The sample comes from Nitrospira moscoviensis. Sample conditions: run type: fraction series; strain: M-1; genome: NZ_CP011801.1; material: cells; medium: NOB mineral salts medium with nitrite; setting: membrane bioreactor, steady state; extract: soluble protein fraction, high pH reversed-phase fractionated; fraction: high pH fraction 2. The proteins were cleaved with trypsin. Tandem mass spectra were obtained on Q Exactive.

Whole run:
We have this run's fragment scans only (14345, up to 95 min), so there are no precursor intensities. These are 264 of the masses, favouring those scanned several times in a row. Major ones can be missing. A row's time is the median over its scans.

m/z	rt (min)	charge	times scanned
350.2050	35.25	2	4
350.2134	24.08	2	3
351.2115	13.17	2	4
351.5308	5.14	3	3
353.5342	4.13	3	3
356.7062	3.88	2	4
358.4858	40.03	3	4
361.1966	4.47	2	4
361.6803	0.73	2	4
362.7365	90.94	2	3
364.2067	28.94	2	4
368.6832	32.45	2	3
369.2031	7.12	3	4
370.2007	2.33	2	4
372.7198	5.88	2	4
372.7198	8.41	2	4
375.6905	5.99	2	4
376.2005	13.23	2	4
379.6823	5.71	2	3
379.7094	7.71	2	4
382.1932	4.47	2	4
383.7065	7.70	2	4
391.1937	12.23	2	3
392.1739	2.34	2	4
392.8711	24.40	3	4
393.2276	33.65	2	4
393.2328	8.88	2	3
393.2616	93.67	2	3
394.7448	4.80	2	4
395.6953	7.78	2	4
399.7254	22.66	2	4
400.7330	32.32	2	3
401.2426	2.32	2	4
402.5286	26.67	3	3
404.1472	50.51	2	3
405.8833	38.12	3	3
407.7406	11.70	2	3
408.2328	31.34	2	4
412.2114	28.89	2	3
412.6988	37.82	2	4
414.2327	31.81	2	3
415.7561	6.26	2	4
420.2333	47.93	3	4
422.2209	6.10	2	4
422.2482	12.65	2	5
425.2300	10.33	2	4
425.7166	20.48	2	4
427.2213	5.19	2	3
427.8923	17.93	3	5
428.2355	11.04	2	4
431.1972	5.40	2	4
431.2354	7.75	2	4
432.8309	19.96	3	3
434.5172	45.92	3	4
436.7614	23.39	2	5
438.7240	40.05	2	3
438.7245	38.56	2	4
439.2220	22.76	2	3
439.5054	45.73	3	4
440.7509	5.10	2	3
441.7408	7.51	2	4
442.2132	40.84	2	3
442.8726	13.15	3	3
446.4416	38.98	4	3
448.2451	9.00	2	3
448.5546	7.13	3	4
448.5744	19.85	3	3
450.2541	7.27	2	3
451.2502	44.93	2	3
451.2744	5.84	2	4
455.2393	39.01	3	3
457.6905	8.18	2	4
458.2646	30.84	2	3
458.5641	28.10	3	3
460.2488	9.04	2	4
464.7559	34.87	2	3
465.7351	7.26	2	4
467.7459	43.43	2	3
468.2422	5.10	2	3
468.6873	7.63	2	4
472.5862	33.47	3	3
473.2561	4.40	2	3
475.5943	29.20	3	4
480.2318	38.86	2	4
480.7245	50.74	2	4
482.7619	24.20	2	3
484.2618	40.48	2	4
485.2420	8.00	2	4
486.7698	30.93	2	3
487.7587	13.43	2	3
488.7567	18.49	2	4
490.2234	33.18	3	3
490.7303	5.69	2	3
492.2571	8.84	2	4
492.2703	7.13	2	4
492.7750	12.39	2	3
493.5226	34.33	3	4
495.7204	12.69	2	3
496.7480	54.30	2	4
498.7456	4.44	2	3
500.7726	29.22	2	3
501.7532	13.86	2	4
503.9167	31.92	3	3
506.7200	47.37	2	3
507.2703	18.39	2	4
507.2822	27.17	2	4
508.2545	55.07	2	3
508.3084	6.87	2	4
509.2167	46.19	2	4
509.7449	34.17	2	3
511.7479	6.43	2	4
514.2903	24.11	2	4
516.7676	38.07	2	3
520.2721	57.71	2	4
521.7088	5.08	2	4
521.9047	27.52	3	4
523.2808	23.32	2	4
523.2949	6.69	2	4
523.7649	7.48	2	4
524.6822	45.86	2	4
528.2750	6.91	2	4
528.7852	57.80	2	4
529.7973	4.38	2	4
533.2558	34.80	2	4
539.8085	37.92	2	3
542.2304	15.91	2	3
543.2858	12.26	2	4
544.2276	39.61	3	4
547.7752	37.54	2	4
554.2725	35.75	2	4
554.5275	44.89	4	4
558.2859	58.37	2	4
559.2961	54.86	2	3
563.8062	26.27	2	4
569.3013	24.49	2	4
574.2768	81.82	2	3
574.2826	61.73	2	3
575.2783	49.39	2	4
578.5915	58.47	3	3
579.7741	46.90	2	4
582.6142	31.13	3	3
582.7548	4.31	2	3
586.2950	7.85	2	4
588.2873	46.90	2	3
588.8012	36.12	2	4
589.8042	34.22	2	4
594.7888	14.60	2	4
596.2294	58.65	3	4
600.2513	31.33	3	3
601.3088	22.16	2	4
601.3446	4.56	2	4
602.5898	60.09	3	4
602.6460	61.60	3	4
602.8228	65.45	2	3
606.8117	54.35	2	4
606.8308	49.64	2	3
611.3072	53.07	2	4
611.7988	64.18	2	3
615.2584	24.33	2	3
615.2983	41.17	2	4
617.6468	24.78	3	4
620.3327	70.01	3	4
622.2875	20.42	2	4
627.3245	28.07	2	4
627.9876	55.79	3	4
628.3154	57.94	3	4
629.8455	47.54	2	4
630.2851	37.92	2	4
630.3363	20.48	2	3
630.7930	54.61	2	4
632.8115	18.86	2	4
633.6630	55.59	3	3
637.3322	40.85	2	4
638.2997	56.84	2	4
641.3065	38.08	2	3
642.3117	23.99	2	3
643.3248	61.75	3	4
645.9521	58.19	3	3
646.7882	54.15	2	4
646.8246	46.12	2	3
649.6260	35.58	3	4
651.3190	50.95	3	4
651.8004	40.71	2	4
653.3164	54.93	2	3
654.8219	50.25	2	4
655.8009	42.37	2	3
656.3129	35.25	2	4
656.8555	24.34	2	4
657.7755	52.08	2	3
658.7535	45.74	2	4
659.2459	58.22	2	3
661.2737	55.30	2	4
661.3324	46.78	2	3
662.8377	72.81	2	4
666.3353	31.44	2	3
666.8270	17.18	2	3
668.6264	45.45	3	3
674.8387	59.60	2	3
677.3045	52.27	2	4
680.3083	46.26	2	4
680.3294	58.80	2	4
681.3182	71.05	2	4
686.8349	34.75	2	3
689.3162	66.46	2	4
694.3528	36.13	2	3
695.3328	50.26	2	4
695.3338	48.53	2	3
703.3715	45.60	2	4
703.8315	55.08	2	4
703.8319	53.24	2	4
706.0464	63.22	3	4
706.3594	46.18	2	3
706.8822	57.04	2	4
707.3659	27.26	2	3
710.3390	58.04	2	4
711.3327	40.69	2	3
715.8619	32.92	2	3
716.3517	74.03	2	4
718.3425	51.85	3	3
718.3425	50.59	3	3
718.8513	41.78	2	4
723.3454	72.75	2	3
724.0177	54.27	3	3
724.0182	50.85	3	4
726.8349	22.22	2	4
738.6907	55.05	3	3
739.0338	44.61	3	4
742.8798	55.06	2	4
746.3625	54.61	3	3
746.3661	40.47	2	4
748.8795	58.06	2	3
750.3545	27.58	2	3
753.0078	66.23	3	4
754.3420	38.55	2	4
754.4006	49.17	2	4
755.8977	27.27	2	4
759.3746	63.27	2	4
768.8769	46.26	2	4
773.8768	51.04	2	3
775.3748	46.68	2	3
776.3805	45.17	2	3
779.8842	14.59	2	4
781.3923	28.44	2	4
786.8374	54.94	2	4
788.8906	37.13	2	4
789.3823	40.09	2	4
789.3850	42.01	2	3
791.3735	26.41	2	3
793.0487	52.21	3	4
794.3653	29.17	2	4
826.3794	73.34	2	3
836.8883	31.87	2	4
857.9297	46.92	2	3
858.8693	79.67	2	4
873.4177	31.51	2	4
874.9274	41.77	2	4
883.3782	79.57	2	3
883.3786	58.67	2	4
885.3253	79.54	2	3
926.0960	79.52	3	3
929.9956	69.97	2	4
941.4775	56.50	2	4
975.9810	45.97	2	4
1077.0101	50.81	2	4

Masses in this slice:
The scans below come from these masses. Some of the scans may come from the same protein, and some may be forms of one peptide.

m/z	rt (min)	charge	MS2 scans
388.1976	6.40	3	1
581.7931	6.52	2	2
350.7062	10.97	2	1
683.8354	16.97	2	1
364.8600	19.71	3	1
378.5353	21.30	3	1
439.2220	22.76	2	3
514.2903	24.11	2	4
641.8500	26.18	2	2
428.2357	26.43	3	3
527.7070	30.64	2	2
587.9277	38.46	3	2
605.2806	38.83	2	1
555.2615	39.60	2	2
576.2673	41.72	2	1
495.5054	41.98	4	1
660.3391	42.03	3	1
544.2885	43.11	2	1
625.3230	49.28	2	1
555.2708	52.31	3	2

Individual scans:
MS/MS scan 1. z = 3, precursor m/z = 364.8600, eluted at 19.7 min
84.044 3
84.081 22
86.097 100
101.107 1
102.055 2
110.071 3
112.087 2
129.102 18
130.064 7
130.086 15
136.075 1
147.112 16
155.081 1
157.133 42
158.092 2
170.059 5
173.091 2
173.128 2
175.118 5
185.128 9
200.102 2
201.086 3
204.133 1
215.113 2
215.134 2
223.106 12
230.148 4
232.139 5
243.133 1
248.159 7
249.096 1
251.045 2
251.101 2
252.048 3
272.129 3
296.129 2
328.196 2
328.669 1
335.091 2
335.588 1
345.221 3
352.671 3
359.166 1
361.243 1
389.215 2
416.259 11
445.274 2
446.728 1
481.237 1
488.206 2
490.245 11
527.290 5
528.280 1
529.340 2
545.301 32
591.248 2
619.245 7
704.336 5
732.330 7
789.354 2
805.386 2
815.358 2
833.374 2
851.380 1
Assignments:
- 86.097: imm(L/I)
- 84.081: imm(K-NH3)
- 129.102: y1-H2O
- 147.112: y1
- 130.086: y1-NH3
- 490.245: y8²⁺
- 732.330: b6
- 248.159: y2
- 704.336: a6
- 230.148: y2-H2O
- 84.044: imm(E-H2O)
- 112.087: imm(R-NH3)
- 102.055: imm(E)
- 488.206: internal-SDRE
- 173.128: a2
- 389.215: y6²⁺
- 481.237: y8-H2O²⁺
- 361.243: y3
- 359.166: internal-SDR
- 101.107: imm(K)
- 446.728: y7²⁺
Suggested sequence: LSDREMLTK
How sure: 0.99
Other possibilities: none

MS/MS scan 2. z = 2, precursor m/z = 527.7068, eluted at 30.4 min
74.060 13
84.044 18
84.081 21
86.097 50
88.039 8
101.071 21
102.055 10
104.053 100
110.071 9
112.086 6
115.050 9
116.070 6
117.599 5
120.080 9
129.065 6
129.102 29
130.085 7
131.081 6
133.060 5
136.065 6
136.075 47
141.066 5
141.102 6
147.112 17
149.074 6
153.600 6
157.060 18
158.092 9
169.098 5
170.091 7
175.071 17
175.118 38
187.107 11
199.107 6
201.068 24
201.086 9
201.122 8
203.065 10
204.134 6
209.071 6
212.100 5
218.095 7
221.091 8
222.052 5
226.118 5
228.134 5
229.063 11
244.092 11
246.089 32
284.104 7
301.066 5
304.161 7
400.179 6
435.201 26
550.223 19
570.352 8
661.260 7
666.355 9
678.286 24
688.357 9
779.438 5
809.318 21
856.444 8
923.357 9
Assignments:
- 104.053: imm(M)
- 175.118: y1
- 246.089: b2
- 435.201: y3
- 678.286: y5
- 809.318: y6
- 101.071: imm(Q)
- 550.223: y4
- 84.044: imm(E-H2O)
- 229.063: b2-NH3
- 102.055: imm(E)
- 158.092: y1-NH3
- 923.357: y7
- 88.039: imm(D)
- 218.095: a2
- 661.260: y5-NH3
- 304.161: y2
- 112.086: imm(R-NH3)
Suggested sequence: MNMQDMER
How sure: 0.99
Other possibilities: none

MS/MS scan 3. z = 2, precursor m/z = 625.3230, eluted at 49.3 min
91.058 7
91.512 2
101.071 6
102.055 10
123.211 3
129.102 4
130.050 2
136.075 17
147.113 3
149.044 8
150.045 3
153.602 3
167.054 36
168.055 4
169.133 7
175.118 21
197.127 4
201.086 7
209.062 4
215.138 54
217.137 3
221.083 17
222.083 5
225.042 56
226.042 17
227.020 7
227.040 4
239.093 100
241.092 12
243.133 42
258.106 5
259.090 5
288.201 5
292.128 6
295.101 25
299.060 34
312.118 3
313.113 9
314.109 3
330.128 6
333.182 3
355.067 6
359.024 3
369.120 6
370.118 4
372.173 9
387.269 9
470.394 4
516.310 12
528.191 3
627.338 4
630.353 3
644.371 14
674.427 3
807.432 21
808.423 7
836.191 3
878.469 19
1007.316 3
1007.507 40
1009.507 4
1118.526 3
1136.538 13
Assignments:
- 215.138: a2
- 243.133: b2
- 1007.507: y8
- 807.432: y6
- 175.118: y1
- 878.469: y7
- 136.075: imm(Y)
- 644.371: y5
- 516.310: y4
- 102.055: imm(E)
- 372.173: b3
- 387.269: y3
- 330.128: internal-EEA
- 101.071: imm(Q)
- 288.201: y2
- 627.338: y5-NH3
- 312.118: internal-EEA-H2O
Suggested sequence: IEEAYQEVLR
How sure: 0.99
Other possibilities: none

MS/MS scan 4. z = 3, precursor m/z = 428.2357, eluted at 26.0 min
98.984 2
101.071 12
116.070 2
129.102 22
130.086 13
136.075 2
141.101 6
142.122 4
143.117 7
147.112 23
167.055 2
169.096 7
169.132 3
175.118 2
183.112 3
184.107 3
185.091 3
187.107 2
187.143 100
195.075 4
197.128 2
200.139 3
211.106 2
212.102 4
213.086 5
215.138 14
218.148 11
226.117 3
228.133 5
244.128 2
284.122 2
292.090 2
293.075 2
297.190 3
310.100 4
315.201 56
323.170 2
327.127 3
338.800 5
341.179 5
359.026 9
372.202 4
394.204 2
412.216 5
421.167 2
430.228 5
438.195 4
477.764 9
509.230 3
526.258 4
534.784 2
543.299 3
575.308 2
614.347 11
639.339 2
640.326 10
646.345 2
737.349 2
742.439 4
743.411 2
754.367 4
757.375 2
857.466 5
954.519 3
Assignments:
- 187.143: a2
- 315.201: y3
- 147.112: y1
- 129.102: y1-H2O
- 215.138: b2
- 130.086: y1-NH3
- 218.148: y2
- 614.347: y6
- 640.326: internal-PDKAID
- 477.764: y9²⁺
- 169.096: internal-PA
- 141.101: internal-PA-CO
- 341.179: internal-PDK
- 228.133: internal-LN
- 213.086: internal-PD
- 857.466: y8
- 430.228: y4
- 412.216: y4-H2O
- 742.439: y7
- 212.102: internal-NP
- 185.091: internal-PD-CO
- 297.190: y3-H2O
- 200.139: y2-H2O
- 327.127: internal-NPD
- 184.107: internal-NP-CO
- 954.519: y9
- 244.128: internal-DK
- 534.784: y10²⁺
- 284.122: internal-DPA
- 197.128: b2-H2O
Suggested sequence: TLNPDKAIDPAK
How sure: 0.99
Other possibilities: none

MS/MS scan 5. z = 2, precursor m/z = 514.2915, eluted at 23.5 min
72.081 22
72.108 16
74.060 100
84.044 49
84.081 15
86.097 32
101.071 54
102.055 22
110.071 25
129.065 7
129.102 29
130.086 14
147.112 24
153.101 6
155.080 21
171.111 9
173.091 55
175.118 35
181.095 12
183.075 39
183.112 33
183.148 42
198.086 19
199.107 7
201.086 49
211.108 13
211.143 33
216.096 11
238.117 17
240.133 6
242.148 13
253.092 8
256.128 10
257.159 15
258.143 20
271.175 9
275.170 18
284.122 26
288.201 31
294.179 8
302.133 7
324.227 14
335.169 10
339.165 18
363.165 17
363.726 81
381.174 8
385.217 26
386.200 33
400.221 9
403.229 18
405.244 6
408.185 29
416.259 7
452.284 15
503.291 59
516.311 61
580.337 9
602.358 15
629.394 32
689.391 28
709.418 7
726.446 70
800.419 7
Assignments:
- 74.060: imm(T)
- 363.726: y6²⁺
- 726.446: y6
- 516.311: y4
- 173.091: a2
- 101.071: imm(Q)
- 201.086: b2
- 84.044: imm(E-H2O)
- 183.075: b2-H2O
- 386.200: y3-NH3
- 86.097: imm(L/I)
- 629.394: y5
- 129.102: y1-H2O
- 284.122: b3-H2O
- 385.217: y3-H2O
- 147.112: y1
- 102.055: a1
- 258.143: y2-NH3
- 403.229: y3
- 275.170: y2
- 84.081: imm(K-NH3)
- 452.284: internal-PLLQ
- 257.159: y2-H2O
- 324.227: internal-PLL
- 130.086: y1-NH3
- 381.174: b4-H2O
- 709.418: y6-NH3
- 302.133: b3
- 405.244: y7-H2O²⁺
Suggested sequence: EATPLLQQK
How sure: 0.99
Other possibilities: none

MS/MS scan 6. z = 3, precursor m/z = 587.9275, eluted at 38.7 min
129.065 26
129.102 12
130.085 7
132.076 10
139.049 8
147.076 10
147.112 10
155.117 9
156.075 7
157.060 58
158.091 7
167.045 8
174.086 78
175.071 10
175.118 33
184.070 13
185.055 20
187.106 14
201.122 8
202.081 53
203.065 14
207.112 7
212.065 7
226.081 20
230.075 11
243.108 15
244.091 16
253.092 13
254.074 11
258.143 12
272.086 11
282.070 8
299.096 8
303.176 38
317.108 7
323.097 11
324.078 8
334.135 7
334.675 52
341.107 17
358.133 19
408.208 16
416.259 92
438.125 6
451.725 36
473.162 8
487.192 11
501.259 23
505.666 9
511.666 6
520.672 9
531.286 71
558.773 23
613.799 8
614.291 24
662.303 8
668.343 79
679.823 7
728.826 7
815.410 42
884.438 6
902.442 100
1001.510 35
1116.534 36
Assignments:
- 902.442: y8
- 416.259: y4
- 668.343: y6
- 174.086: a2
- 531.286: y5
- 157.060: internal-SS-H2O
- 202.081: b2
- 334.675: y6²⁺
- 815.410: y7
- 303.176: y3
- 1116.534: y10
- 451.725: y8²⁺
- 1001.510: y9
- 175.118: y1
- 129.065: internal-GA
- 614.291: y11-NH3²⁺
- 558.773: y10²⁺
- 501.259: y9²⁺
- 185.055: b2-NH3
- 358.133: internal-DNQ
- 244.091: internal-QD
- 408.208: y7²⁺
- 243.108: internal-NQ
- 187.106: internal-VS
- 203.065: internal-SD
- 184.070: b2-H2O
- 253.092: internal-HD
- 272.086: b3-NH3
- 230.075: internal-DN
- 487.192: internal-SFHD
- 175.071: internal-SS
- 147.076: internal-SS-CO
- 613.799: y11-H2O²⁺
- 473.162: internal-DNQD
- 299.096: internal-SDN-H2O
- 158.091: y1-NH3
- 679.823: y12²⁺
- 317.108: internal-SDN
- 728.826: y13-NH3²⁺
- 884.438: y8-H2O
Suggested sequence: NSSDNQDVSFHDLGAR
How sure: 0.99
Other possibilities: none

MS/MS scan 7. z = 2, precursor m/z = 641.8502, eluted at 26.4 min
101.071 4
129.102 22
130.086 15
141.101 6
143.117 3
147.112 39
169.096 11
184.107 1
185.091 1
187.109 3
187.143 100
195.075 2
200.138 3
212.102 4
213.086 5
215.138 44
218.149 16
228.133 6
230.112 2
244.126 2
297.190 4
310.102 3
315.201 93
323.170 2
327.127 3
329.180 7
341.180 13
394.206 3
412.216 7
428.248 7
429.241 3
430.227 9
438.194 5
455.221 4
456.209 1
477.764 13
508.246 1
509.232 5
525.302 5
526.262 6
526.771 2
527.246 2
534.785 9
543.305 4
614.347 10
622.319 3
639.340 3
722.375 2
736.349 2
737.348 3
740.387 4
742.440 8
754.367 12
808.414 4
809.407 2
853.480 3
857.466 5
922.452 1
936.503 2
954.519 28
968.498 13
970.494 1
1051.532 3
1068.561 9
The same neutral mass as scan 4, at another charge and at about the same time. Shared peaks include that scan's y3, y4, y6, y7, y8, y9, y9²⁺ and y10²⁺.
Assignments:
- 187.143: a2
- 315.201: y3
- 215.138: b2
- 147.112: y1
- 954.519: y9
- 129.102: y1-H2O
- 218.149: y2
- 130.086: y1-NH3
- 968.498: b9
- 477.764: y9²⁺
- 341.180: internal-PDK
- 169.096: internal-PA
- 614.347: y6
- 534.785: y10²⁺
- 1068.561: y10
- 430.227: y4
- 742.440: y7
- 329.180: b3
- 412.216: y4-H2O
- 428.248: internal-DKAI
- 141.101: internal-PA-CO
- 228.133: internal-LN
- 525.302: y5-H2O
- 213.086: internal-PD
- 857.466: y8
- 740.387: b7
- 297.190: y3-H2O
- 212.102: internal-NP
- 455.221: internal-NPDK
- 543.305: y5
- 327.127: internal-NPD
- 200.138: y2-H2O
- 853.480: b8
- 1051.532: y10-NH3
- 429.241: y8²⁺
- 722.375: b7-H2O
- 244.126: internal-DK
- 936.503: y9-H2O
- 184.107: internal-NP-CO
- 185.091: internal-PD-CO
Suggested sequence: TLNPDKAIDPAK
How sure: 0.99
Other possibilities: none

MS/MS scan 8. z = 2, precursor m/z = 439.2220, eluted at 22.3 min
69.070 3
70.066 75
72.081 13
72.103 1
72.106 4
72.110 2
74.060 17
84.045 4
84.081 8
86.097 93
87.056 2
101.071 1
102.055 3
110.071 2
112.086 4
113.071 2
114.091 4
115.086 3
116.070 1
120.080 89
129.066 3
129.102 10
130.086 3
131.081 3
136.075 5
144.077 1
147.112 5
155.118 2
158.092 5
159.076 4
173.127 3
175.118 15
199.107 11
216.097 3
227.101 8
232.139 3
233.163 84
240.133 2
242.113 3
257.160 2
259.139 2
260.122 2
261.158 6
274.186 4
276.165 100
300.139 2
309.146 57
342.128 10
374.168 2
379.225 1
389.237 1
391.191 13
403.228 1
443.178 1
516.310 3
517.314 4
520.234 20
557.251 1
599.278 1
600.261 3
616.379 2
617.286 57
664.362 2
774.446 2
Assignments:
- 276.165: y2
- 86.097: imm(L/I)
- 120.080: imm(F)
- 233.163: a2
- 70.066: imm(P)
- 309.146: y5²⁺
- 617.286: y5
- 520.234: y4
- 74.060: imm(T)
- 175.118: y1
- 391.191: y3
- 199.107: internal-PE-CO
- 342.128: internal-PED
- 227.101: internal-PE
- 261.158: b2
- 158.092: y1-NH3
- 84.045: imm(E-H2O)
- 112.086: imm(R-NH3)
- 102.055: imm(E)
- 600.261: y5-NH3
- 259.139: y2-NH3
- 374.168: y3-NH3
- 300.139: y5-H2O²⁺
- 443.178: internal-PEDT
- 599.278: y5-H2O
Suggested sequence: FIPEDTR
How sure: 0.99
Other possibilities: none

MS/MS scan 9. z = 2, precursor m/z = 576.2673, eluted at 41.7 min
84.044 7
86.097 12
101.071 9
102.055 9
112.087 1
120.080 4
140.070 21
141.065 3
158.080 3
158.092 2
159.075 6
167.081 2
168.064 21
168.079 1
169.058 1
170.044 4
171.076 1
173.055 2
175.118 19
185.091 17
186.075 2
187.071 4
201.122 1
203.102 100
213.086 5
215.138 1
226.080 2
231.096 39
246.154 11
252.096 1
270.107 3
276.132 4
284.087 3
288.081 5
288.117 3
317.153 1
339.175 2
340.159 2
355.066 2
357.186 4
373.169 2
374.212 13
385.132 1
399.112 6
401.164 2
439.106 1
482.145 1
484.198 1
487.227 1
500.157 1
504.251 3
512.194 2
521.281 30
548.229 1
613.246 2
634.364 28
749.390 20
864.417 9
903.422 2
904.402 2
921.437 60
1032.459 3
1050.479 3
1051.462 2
Assignments:
- 203.102: a2
- 921.437: y8
- 231.096: b2
- 521.281: y4
- 634.364: y5
- 749.390: y6
- 175.118: y1
- 374.212: y3
- 86.097: imm(L/I)
- 246.154: y2
- 101.071: imm(Q)
- 864.417: y7
- 102.055: imm(E)
- 84.044: imm(E-H2O)
- 159.075: internal-EG-CO
- 213.086: b2-H2O
- 288.081: internal-GDD
- 187.071: internal-EG
- 357.186: y3-NH3
- 276.132: internal-FQ
- 120.080: imm(F)
- 1050.479: y9
- 270.107: b3-H2O
- 1032.459: y9-H2O
- 288.117: b3
- 504.251: y4-NH3
- 401.164: internal-GDDL
- 904.402: y8-NH3
- 903.422: y8-H2O
- 173.055: internal-GD
- 158.092: y1-NH3
- 613.246: b6-H2O
- 500.157: b5-H2O
- 112.087: imm(R-NH3)
- 169.058: internal-EG-H2O
- 385.132: b4-H2O
Suggested sequence: TEGDDLFQAR
How sure: 0.99
Other possibilities: none

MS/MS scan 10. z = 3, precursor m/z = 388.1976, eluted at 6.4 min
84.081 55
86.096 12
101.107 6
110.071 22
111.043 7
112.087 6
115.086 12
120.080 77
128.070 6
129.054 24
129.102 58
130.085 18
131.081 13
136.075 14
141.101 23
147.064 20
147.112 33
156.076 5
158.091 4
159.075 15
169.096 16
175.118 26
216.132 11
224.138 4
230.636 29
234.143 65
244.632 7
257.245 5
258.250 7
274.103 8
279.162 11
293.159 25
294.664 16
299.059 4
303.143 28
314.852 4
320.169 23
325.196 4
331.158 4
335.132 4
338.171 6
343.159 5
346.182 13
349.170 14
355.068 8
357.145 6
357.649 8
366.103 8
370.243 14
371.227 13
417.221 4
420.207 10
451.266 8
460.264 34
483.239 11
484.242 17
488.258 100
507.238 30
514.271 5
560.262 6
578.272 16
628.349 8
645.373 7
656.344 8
Assignments:
- 488.258: b4
- 234.143: y2
- 129.102: y1-H2O
- 84.081: imm(K-NH3)
- 460.264: a4
- 147.112: y1
- 507.238: y5
- 303.143: b2-NH3
- 293.159: b5²⁺
- 320.169: b2
- 130.085: y1-NH3
- 578.272: y6
- 349.170: y3
- 136.075: imm(Y)
- 216.132: y2-H2O
- 420.207: y4
- 628.349: a6
- 274.103: internal-SAD
- 656.344: b6
- 244.632: b4²⁺
- 338.171: y7²⁺
- 112.087: imm(R-NH3)
- 560.262: y6-H2O
- 101.107: imm(K)
- 331.158: y3-H2O
- 325.196: internal-RPA
- 417.221: b3
Suggested sequence: YRPAPASADSK
How sure: 0.99
Other possibilities: none

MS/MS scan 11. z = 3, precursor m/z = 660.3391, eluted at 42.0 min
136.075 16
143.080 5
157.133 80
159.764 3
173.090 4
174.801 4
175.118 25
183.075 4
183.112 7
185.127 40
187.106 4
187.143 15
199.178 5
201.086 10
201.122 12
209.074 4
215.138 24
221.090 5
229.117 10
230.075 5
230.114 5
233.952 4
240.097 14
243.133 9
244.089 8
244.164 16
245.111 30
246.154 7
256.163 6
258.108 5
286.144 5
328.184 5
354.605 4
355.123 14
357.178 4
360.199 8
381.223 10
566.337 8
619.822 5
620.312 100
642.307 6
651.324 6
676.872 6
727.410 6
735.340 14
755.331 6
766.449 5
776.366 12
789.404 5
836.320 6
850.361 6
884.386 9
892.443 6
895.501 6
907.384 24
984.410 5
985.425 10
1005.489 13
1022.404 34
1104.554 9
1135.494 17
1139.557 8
Assignments:
- 244.164: y2
- 381.223: y3
- 566.337: y5
- 1139.557: y10
- 256.163: b3
- 895.501: y8
- 766.449: y7
- 619.822: y11²⁺
- 143.080: b2
- 789.404: y14-NH3²⁺
Suggested sequence: AAIEQDLVDEETVGKHPK
How sure: 0.90
Other possibilities: none

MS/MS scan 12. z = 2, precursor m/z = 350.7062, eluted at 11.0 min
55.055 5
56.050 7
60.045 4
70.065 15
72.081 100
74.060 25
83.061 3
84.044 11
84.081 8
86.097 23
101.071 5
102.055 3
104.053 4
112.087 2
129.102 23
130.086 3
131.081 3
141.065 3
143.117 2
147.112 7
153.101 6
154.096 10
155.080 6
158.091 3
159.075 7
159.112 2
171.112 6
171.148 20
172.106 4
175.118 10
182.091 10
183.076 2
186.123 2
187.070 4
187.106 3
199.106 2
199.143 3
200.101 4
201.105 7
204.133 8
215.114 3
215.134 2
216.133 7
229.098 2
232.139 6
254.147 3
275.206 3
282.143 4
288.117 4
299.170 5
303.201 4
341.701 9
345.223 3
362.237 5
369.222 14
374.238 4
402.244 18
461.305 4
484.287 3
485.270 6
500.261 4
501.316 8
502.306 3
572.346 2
Assignments:
- 72.081: imm(V)
- 86.097: imm(L/I)
- 402.244: y4
- 84.044: imm(Q-NH3)
- 182.091: b2-H2O
- 175.118: y1
- 341.701: parent-H2O²⁺
- 501.316: y5
- 232.139: y2
- 171.112: internal-AV
- 101.071: a1
- 299.170: b3
- 172.106: a2
- 282.143: b3-NH3
- 200.101: b2
- 345.223: y3
- 484.287: y5-NH3
- 215.114: y2-NH3
- 158.091: y1-NH3
- 183.076: b2-NH3
- 143.117: internal-AV-CO
- 112.087: imm(R-NH3)
- 572.346: y6
Suggested sequence: QAVGLGR
How sure: 0.99
Other possibilities: none

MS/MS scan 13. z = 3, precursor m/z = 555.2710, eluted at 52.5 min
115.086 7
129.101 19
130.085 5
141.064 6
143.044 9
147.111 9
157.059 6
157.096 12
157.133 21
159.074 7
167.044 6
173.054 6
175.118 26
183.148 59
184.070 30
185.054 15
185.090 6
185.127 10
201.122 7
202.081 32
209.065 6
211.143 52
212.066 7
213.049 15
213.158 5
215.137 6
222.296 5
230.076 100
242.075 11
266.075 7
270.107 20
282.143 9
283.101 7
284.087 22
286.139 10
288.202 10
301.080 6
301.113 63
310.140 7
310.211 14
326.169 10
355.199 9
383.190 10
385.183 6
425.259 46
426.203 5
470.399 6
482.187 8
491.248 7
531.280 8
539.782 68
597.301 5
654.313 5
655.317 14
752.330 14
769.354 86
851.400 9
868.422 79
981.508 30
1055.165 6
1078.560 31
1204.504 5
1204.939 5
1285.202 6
Assignments:
- 230.076: b2
- 769.354: y6
- 868.422: y7
- 539.782: y9²⁺
- 301.113: b3
- 183.148: internal-PL-CO
- 211.143: internal-PL
- 425.259: y3
- 202.081: a2
- 1078.560: y9
- 981.508: y8
- 175.118: y1
- 284.087: b3-NH3
- 157.133: internal-AL-CO
- 270.107: internal-GDP
- 213.049: b2-NH3
- 655.317: y5
- 310.211: internal-PLV
- 752.330: y6-NH3
- 383.190: internal-LGDP
- 286.139: internal-LGD
- 288.202: y2
- 326.169: internal-DPL
- 185.127: internal-AL
- 851.400: y7-NH3
- 283.101: b3-H2O
- 212.066: b2-H2O
- 385.183: y6²⁺
- 173.054: internal-GD
- 597.301: y10²⁺
- 213.158: internal-LV
- 426.203: y7-NH3²⁺
Suggested sequence: NDALGDPLVNDDHLR
How sure: 0.99
Other possibilities: none

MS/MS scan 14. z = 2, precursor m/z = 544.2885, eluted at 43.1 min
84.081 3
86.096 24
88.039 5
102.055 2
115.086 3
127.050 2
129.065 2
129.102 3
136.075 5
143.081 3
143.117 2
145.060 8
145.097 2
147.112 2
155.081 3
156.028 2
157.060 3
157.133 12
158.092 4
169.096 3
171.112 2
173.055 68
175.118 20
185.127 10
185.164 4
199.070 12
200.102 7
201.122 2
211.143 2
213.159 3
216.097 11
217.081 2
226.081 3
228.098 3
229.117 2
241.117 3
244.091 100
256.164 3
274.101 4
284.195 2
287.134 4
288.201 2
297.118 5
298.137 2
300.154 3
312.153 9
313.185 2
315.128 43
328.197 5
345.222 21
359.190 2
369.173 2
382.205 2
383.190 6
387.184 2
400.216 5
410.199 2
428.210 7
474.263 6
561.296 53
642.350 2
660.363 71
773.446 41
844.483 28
Assignments:
- 244.091: b3
- 660.363: y6
- 173.055: b2
- 561.296: y5
- 315.128: b4
- 773.446: y7
- 844.483: y8
- 86.096: imm(L/I)
- 345.222: y3
- 175.118: y1
- 199.070: internal-SE-H2O
- 157.133: internal-AL-CO
- 216.097: a3
- 185.127: internal-AL
- 145.060: a2
- 428.210: b5
- 200.102: internal-GAA
- 474.263: y4
- 328.197: y3-NH3
- 400.216: a5
- 297.118: b4-H2O
- 88.039: a1
- 158.092: y1-NH3
- 185.164: internal-LV-CO
- 274.101: internal-SEG
- 287.134: a4
- 300.154: internal-EGI
- 115.086: internal-AA-CO
- 143.081: internal-AA
- 226.081: b3-H2O
- 256.164: internal-AAL
- 213.159: internal-LV
- 410.199: b5-H2O
- 288.201: y2
- 387.184: internal-SEGI
- 642.350: y6-H2O
- 313.185: internal-GAAL
- 143.117: internal-GI-CO
- 171.112: internal-GI
- 129.065: internal-GA
- 284.195: internal-ALV
- 102.055: imm(E)
- 217.081: internal-SE
Suggested sequence: DGAALVSEGIR
How sure: 0.99
Other possibilities: none

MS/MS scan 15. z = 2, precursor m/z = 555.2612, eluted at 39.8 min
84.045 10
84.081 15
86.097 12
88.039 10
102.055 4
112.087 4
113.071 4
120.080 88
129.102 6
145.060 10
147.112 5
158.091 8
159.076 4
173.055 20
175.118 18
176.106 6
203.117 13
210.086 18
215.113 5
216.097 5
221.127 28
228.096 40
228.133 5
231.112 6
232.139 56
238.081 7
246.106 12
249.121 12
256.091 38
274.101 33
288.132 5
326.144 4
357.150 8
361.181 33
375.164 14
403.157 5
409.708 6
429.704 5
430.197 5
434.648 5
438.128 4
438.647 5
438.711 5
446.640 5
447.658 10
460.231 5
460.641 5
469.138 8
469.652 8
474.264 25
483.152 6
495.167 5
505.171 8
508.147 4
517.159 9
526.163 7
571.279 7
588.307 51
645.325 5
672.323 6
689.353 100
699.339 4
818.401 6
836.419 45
Assignments:
- 689.353: y6
- 120.080: imm(F)
- 232.139: y2
- 588.307: y5
- 836.419: y7
- 256.091: b3-H2O
- 274.101: b3
- 361.181: y3
- 221.127: internal-TF-CO
- 474.264: y4
- 173.055: b2
- 175.118: y1
- 246.106: a3
- 249.121: internal-TF
- 86.097: imm(L/I)
- 88.039: a1
- 145.060: a2
- 84.045: imm(E-H2O)
- 158.091: y1-NH3
- 571.279: y5-NH3
- 231.112: internal-TF-H2O
- 409.708: y7-H2O²⁺
- 672.323: y6-NH3
- 216.097: internal-TN
- 403.157: b4-H2O
- 460.231: y8-H2O²⁺
- 228.133: internal-NL
- 215.113: y2-NH3
- 112.087: imm(R-NH3)
- 102.055: imm(E)
- 159.076: internal-GT
Suggested sequence: DGTFTNLEGR
How sure: 0.99
Other possibilities: none

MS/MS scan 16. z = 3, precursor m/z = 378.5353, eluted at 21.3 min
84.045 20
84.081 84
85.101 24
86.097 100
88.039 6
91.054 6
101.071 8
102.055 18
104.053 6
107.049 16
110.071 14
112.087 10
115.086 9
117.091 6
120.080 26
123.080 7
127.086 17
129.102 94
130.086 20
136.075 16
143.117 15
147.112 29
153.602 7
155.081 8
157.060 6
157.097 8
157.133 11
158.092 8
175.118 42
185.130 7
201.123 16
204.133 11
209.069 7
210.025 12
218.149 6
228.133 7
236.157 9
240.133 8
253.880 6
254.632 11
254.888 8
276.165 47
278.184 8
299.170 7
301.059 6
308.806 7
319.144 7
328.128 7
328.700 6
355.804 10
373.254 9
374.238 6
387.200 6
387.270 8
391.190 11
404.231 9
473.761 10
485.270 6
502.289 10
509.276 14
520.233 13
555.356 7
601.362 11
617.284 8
Against scan 8, the neutral mass is about 256.15 Da heavier. Recurring here: that scan's y1, y2, y3, y4 and y5.
Assignments:
- 86.097: imm(L/I)
- 84.081: imm(K-NH3)
- 276.165: y2
- 175.118: y1
- 120.080: b2-H2O²⁺
- 84.045: imm(E-H2O)
- 102.055: imm(E)
- 520.233: y4
- 391.190: y3
- 112.087: imm(R-NH3)
- 617.284: y5
- 240.133: b2-NH3
- 101.071: a1
- 158.092: y1-NH3
- 299.170: b5-NH3²⁺
- 88.039: imm(D)
- 387.200: b3-NH3
Suggested sequence: QKFIPEDTR
How sure: 0.99
Other possibilities: none

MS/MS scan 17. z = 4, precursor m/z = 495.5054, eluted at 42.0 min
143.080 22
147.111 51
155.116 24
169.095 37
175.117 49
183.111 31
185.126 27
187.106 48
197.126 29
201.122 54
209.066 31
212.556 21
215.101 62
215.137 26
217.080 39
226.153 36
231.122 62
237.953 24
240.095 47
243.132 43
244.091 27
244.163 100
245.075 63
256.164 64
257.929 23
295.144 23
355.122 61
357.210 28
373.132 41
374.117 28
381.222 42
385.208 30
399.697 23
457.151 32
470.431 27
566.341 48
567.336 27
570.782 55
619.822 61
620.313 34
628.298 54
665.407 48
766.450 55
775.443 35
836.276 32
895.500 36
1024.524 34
The same neutral mass as scan 11, in a different charge state and at about the same time. Shared peaks include scan 11's b2, b3, y2, y3, y5, y7, y8 and y11²⁺.
Assignments:
- 244.163: y2
- 256.164: b3
- 619.822: y11²⁺
- 355.122: internal-EQD-H2O
- 766.450: y7
- 628.298: b6
- 147.111: y1
- 665.407: y6
- 566.341: y5
- 381.222: y3
- 373.132: internal-EQD
- 226.153: y2-H2O
- 895.500: y8
- 1024.524: y9
- 385.208: b4
- 357.210: a4
- 374.117: internal-DEE
- 143.080: b2
Suggested sequence: AAIEQDLVDEETVGKHPK
How sure: 0.99
Other possibilities: none

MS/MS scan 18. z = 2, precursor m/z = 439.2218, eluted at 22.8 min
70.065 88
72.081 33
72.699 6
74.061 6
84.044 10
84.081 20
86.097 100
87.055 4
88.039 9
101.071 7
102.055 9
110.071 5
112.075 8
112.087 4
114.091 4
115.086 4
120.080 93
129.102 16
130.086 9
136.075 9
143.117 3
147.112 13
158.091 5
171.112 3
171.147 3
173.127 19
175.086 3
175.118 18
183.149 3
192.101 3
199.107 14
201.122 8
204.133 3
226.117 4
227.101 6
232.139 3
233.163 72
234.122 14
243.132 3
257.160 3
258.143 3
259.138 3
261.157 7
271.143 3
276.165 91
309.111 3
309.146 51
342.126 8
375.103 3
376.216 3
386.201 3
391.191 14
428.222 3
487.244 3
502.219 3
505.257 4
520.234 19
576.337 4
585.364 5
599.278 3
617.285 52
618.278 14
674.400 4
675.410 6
Same precursor as scan 8 and at about the same time. Shared peaks include scan 8's b2, y1, y2, y3, y4, y5 and y5²⁺.
Assignments:
- 86.097: imm(L/I)
- 120.080: imm(F)
- 276.165: y2
- 70.065: imm(P)
- 233.163: a2
- 617.285: y5
- 309.146: y5²⁺
- 520.234: y4
- 175.118: y1
- 391.191: y3
- 199.107: internal-PE-CO
- 84.044: imm(E-H2O)
- 88.039: imm(D)
- 102.055: imm(E)
- 342.126: internal-PED
- 261.157: b2
- 74.061: imm(T)
- 227.101: internal-PE
- 158.091: y1-NH3
- 112.087: imm(R-NH3)
- 599.278: y5-H2O
- 502.219: y4-H2O
- 259.138: y2-NH3
Suggested sequence: FIPEDTR
How sure: 0.99
Other possibilities: none

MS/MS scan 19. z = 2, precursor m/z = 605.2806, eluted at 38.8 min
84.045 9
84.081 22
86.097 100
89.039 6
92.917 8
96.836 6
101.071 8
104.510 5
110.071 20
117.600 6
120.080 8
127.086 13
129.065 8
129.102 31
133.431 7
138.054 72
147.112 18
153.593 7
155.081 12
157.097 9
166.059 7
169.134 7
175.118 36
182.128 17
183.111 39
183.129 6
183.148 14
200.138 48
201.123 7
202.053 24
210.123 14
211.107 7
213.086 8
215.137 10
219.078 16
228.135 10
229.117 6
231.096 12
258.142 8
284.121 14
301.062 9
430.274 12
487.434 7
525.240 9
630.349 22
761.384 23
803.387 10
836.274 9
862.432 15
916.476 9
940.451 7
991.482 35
Assignments:
- 86.097: imm(L/I)
- 175.118: y1
- 991.482: y9
- 761.384: y7
- 630.349: y6
- 219.078: b2
- 862.432: y8
- 284.121: b3-CH4SO
- 155.081: b2-CH4SO
- 430.274: y4
- 84.045: imm(E-H2O)
Suggested sequence: AM(+15.99)ETMAEALAR
How sure: 0.99
Other possibilities: none

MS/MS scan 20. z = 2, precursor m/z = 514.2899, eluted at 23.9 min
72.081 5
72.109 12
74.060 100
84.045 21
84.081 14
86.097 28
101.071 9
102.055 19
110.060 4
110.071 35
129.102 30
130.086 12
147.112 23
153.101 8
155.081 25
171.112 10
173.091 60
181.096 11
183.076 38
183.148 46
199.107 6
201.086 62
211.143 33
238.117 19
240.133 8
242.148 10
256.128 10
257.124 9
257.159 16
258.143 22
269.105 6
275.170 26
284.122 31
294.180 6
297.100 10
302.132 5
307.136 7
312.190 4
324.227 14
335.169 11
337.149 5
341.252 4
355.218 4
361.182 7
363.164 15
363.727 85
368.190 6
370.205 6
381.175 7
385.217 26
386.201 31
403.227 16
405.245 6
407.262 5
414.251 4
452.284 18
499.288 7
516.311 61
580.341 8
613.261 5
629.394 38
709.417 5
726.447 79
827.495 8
The same precursor as scan 5 and at about the same time. Shared peaks include scan 5's b3, y1, y2, y3, y4, y5, y6 and y6²⁺.
Assignments:
- 74.060: imm(T)
- 363.727: y6²⁺
- 726.447: y6
- 201.086: b2
- 516.311: y4
- 173.091: a2
- 183.148: internal-PL-CO
- 183.076: b2-H2O
- 629.394: y5
- 211.143: internal-PL
- 386.201: y3-NH3
- 284.122: b3-H2O
- 129.102: y1-H2O
- 86.097: imm(L/I)
- 385.217: y3-H2O
- 275.170: y2
- 147.112: y1
- 258.143: y2-NH3
- 84.045: imm(E-H2O)
- 102.055: a1
- 452.284: internal-PLLQ
- 257.159: y2-H2O
- 403.227: y3
- 324.227: internal-PLL
- 84.081: imm(K-NH3)
- 130.086: y1-NH3
- 181.096: internal-TP-H2O
- 242.148: internal-LQ
- 171.112: internal-TP-CO
- 101.071: imm(Q)
- 257.124: internal-QQ
- 580.341: internal-PLLQQ
- 827.495: y7
- 499.288: y4-NH3
- 381.175: b4-H2O
- 405.245: y7-H2O²⁺
- 294.180: internal-TPL-H2O
- 370.205: internal-LQQ
- 199.107: internal-TP
- 709.417: y6-NH3
- 302.132: b3
- 355.218: y6-NH3²⁺
- 312.190: internal-TPL
- 414.251: y7²⁺
Suggested sequence: EATPLLQQK
How sure: 0.99
Other possibilities: none

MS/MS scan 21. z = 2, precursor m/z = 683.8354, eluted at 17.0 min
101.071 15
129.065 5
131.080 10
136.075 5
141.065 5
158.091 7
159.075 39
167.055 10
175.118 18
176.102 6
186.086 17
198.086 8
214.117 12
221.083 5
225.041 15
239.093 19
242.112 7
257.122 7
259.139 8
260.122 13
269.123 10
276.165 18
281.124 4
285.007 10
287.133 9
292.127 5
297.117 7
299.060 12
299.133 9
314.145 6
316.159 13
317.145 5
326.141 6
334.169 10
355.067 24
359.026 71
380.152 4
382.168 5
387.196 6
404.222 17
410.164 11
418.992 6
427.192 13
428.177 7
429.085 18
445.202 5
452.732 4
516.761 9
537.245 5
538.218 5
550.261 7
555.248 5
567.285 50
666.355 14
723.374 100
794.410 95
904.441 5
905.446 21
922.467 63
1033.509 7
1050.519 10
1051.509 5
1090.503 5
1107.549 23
Assignments:
- 723.374: y6
- 794.410: y7
- 922.467: y8
- 567.285: y4
- 159.075: b2
- 1107.549: y10
- 905.446: y8-NH3
- 175.118: y1
- 276.165: y2
- 404.222: y3
- 186.086: internal-GQ
- 101.071: imm(Q)
- 666.355: y5
- 260.122: b3
- 427.192: b5-H2O
- 1050.519: y9
- 269.123: internal-TGQ-H2O
- 131.080: a2
- 287.133: internal-TGQ
- 516.761: y9-H2O²⁺
- 299.133: b4-H2O
- 259.139: y2-NH3
- 242.112: b3-H2O
- 158.091: y1-NH3
- 550.261: y4-NH3
- 257.122: internal-QQ
- 428.177: b5-NH3
- 387.196: y3-NH3
- 314.145: internal-GQQ
- 445.202: b5
- 317.145: b4
- 555.248: b6-H2O
- 292.127: internal-YQ
- 141.065: b2-H2O
- 136.075: imm(Y)
- 129.065: internal-AG
- 452.732: y8-H2O²⁺
Suggested sequence: TGTGQQAGVYQTR
How sure: 0.99
Other possibilities: none

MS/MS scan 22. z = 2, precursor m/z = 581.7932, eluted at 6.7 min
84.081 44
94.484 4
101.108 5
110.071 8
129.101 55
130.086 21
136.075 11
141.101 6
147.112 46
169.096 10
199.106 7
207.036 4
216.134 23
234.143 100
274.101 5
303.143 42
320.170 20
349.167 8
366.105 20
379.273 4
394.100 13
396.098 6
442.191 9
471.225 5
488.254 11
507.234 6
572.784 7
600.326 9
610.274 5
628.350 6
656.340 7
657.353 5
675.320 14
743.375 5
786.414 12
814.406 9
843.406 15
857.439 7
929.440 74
Same neutral mass as scan 10, in a different charge state and at about the same time. Shared peaks include that scan's b2, b4, b6, y1, y2, y3 and y5.
Assignments:
- 234.143: y2
- 929.440: b9
- 129.101: y1-H2O
- 147.112: y1
- 84.081: imm(K-NH3)
- 303.143: b2-NH3
- 216.134: y2-H2O
- 130.086: y1-NH3
- 320.170: b2
- 843.406: y9
- 675.320: y7
- 786.414: a8
- 488.254: b4
- 136.075: imm(Y)
- 169.096: internal-PA
- 442.191: internal-PASAD
- 814.406: b8
- 349.167: y3
- 572.784: parent-H2O²⁺
- 656.340: b6
- 507.234: y5
- 141.101: internal-PA-CO
- 628.350: a6
- 743.375: b7
- 471.225: b4-NH3
- 274.101: internal-SAD
Suggested sequence: YRPAPASADSK
How sure: 0.99
Other possibilities: none

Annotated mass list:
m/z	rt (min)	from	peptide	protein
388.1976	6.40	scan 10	YRPAPASADSK	Putative NADH-quinone oxidoreductase, subunit G (A0A0K2G6N0)
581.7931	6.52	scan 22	YRPAPASADSK	Putative NADH-quinone oxidoreductase, subunit G (A0A0K2G6N0)
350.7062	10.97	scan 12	QAVGLGR	Putative NADH-quinone oxidoreductase, subunit G (A0A0K2G6N0)
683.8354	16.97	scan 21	TGTGQQAGVYQTR	Putative Lipoprotein, TraT related (A0A0K2GJT5)
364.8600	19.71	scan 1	LSDREMLTK	purC
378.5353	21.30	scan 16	QKFIPEDTR	Putative NADH-quinone oxidoreductase, subunit G (A0A0K2G6N0)
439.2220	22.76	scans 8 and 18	FIPEDTR	Putative NADH-quinone oxidoreductase, subunit G (A0A0K2G6N0)
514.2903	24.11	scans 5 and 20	EATPLLQQK	Putative Lipoprotein, TraT related (A0A0K2GJT5)
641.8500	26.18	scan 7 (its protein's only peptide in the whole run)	TLNPDKAIDPAK	yfhL (rests on one peptide)
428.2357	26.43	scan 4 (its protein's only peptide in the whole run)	TLNPDKAIDPAK	yfhL (rests on one peptide)
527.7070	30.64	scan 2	MNMQDMER	Putative NADH-quinone oxidoreductase, subunit G (A0A0K2G6N0)
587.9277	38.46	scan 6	NSSDNQDVSFHDLGAR	Putative Lipoprotein, TraT related (A0A0K2GJT5)
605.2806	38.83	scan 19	AM(+15.99)ETMAEALAR	DUF5667 domain-containing protein (A0A0K2G948)
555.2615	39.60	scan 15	DGTFTNLEGR	Putative NADH-quinone oxidoreductase, subunit G (A0A0K2G6N0)
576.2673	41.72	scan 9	TEGDDLFQAR	Putative NADH-quinone oxidoreductase, subunit G (A0A0K2G6N0)
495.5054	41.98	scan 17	AAIEQDLVDEETVGKHPK	Putative NADH-quinone oxidoreductase, subunit G (A0A0K2G6N0)
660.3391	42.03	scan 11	AAIEQDLVDEETVGKHPK	Putative NADH-quinone oxidoreductase, subunit G (A0A0K2G6N0)
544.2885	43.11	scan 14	DGAALVSEGIR	DUF5667 domain-containing protein (A0A0K2G948)
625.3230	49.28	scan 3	IEEAYQEVLR	purC
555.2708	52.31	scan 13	NDALGDPLVNDDHLR	purC

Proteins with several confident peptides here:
- Scans 1, 3 and 13: 3 peptides of Phosphoribosylaminoimidazole-succinocarboxamide synthase (purC, A0A0K2G9W0). These scans cover residues 75-83, 125-139 and 222-231 of its 235 residues.
- Scans 2, 8, 9, 10, 11, 12, 15, 16, 17, 18 and 22: 8 peptides of Putative NADH-quinone oxidoreductase, subunit G (NITMOv2_0163, A0A0K2G6N0). These scans cover residues 88-97, 140-148, 381-387, 465-482, 684-693, 773-783 and 819-826 of its 901 residues.
- Scans 5, 6, 20 and 21: 3 peptides of Putative Lipoprotein, TraT related (NITMOv2_4833, A0A0K2GJT5). These scans cover residues 48-63, 193-205 and 219-227 of its 236 residues.
- Scans 14 and 19: 2 peptides of DUF5667 domain-containing protein (NITMOv2_1023, A0A0K2G948). These scans cover residues 122-132 and 177-187 of its 298 residues.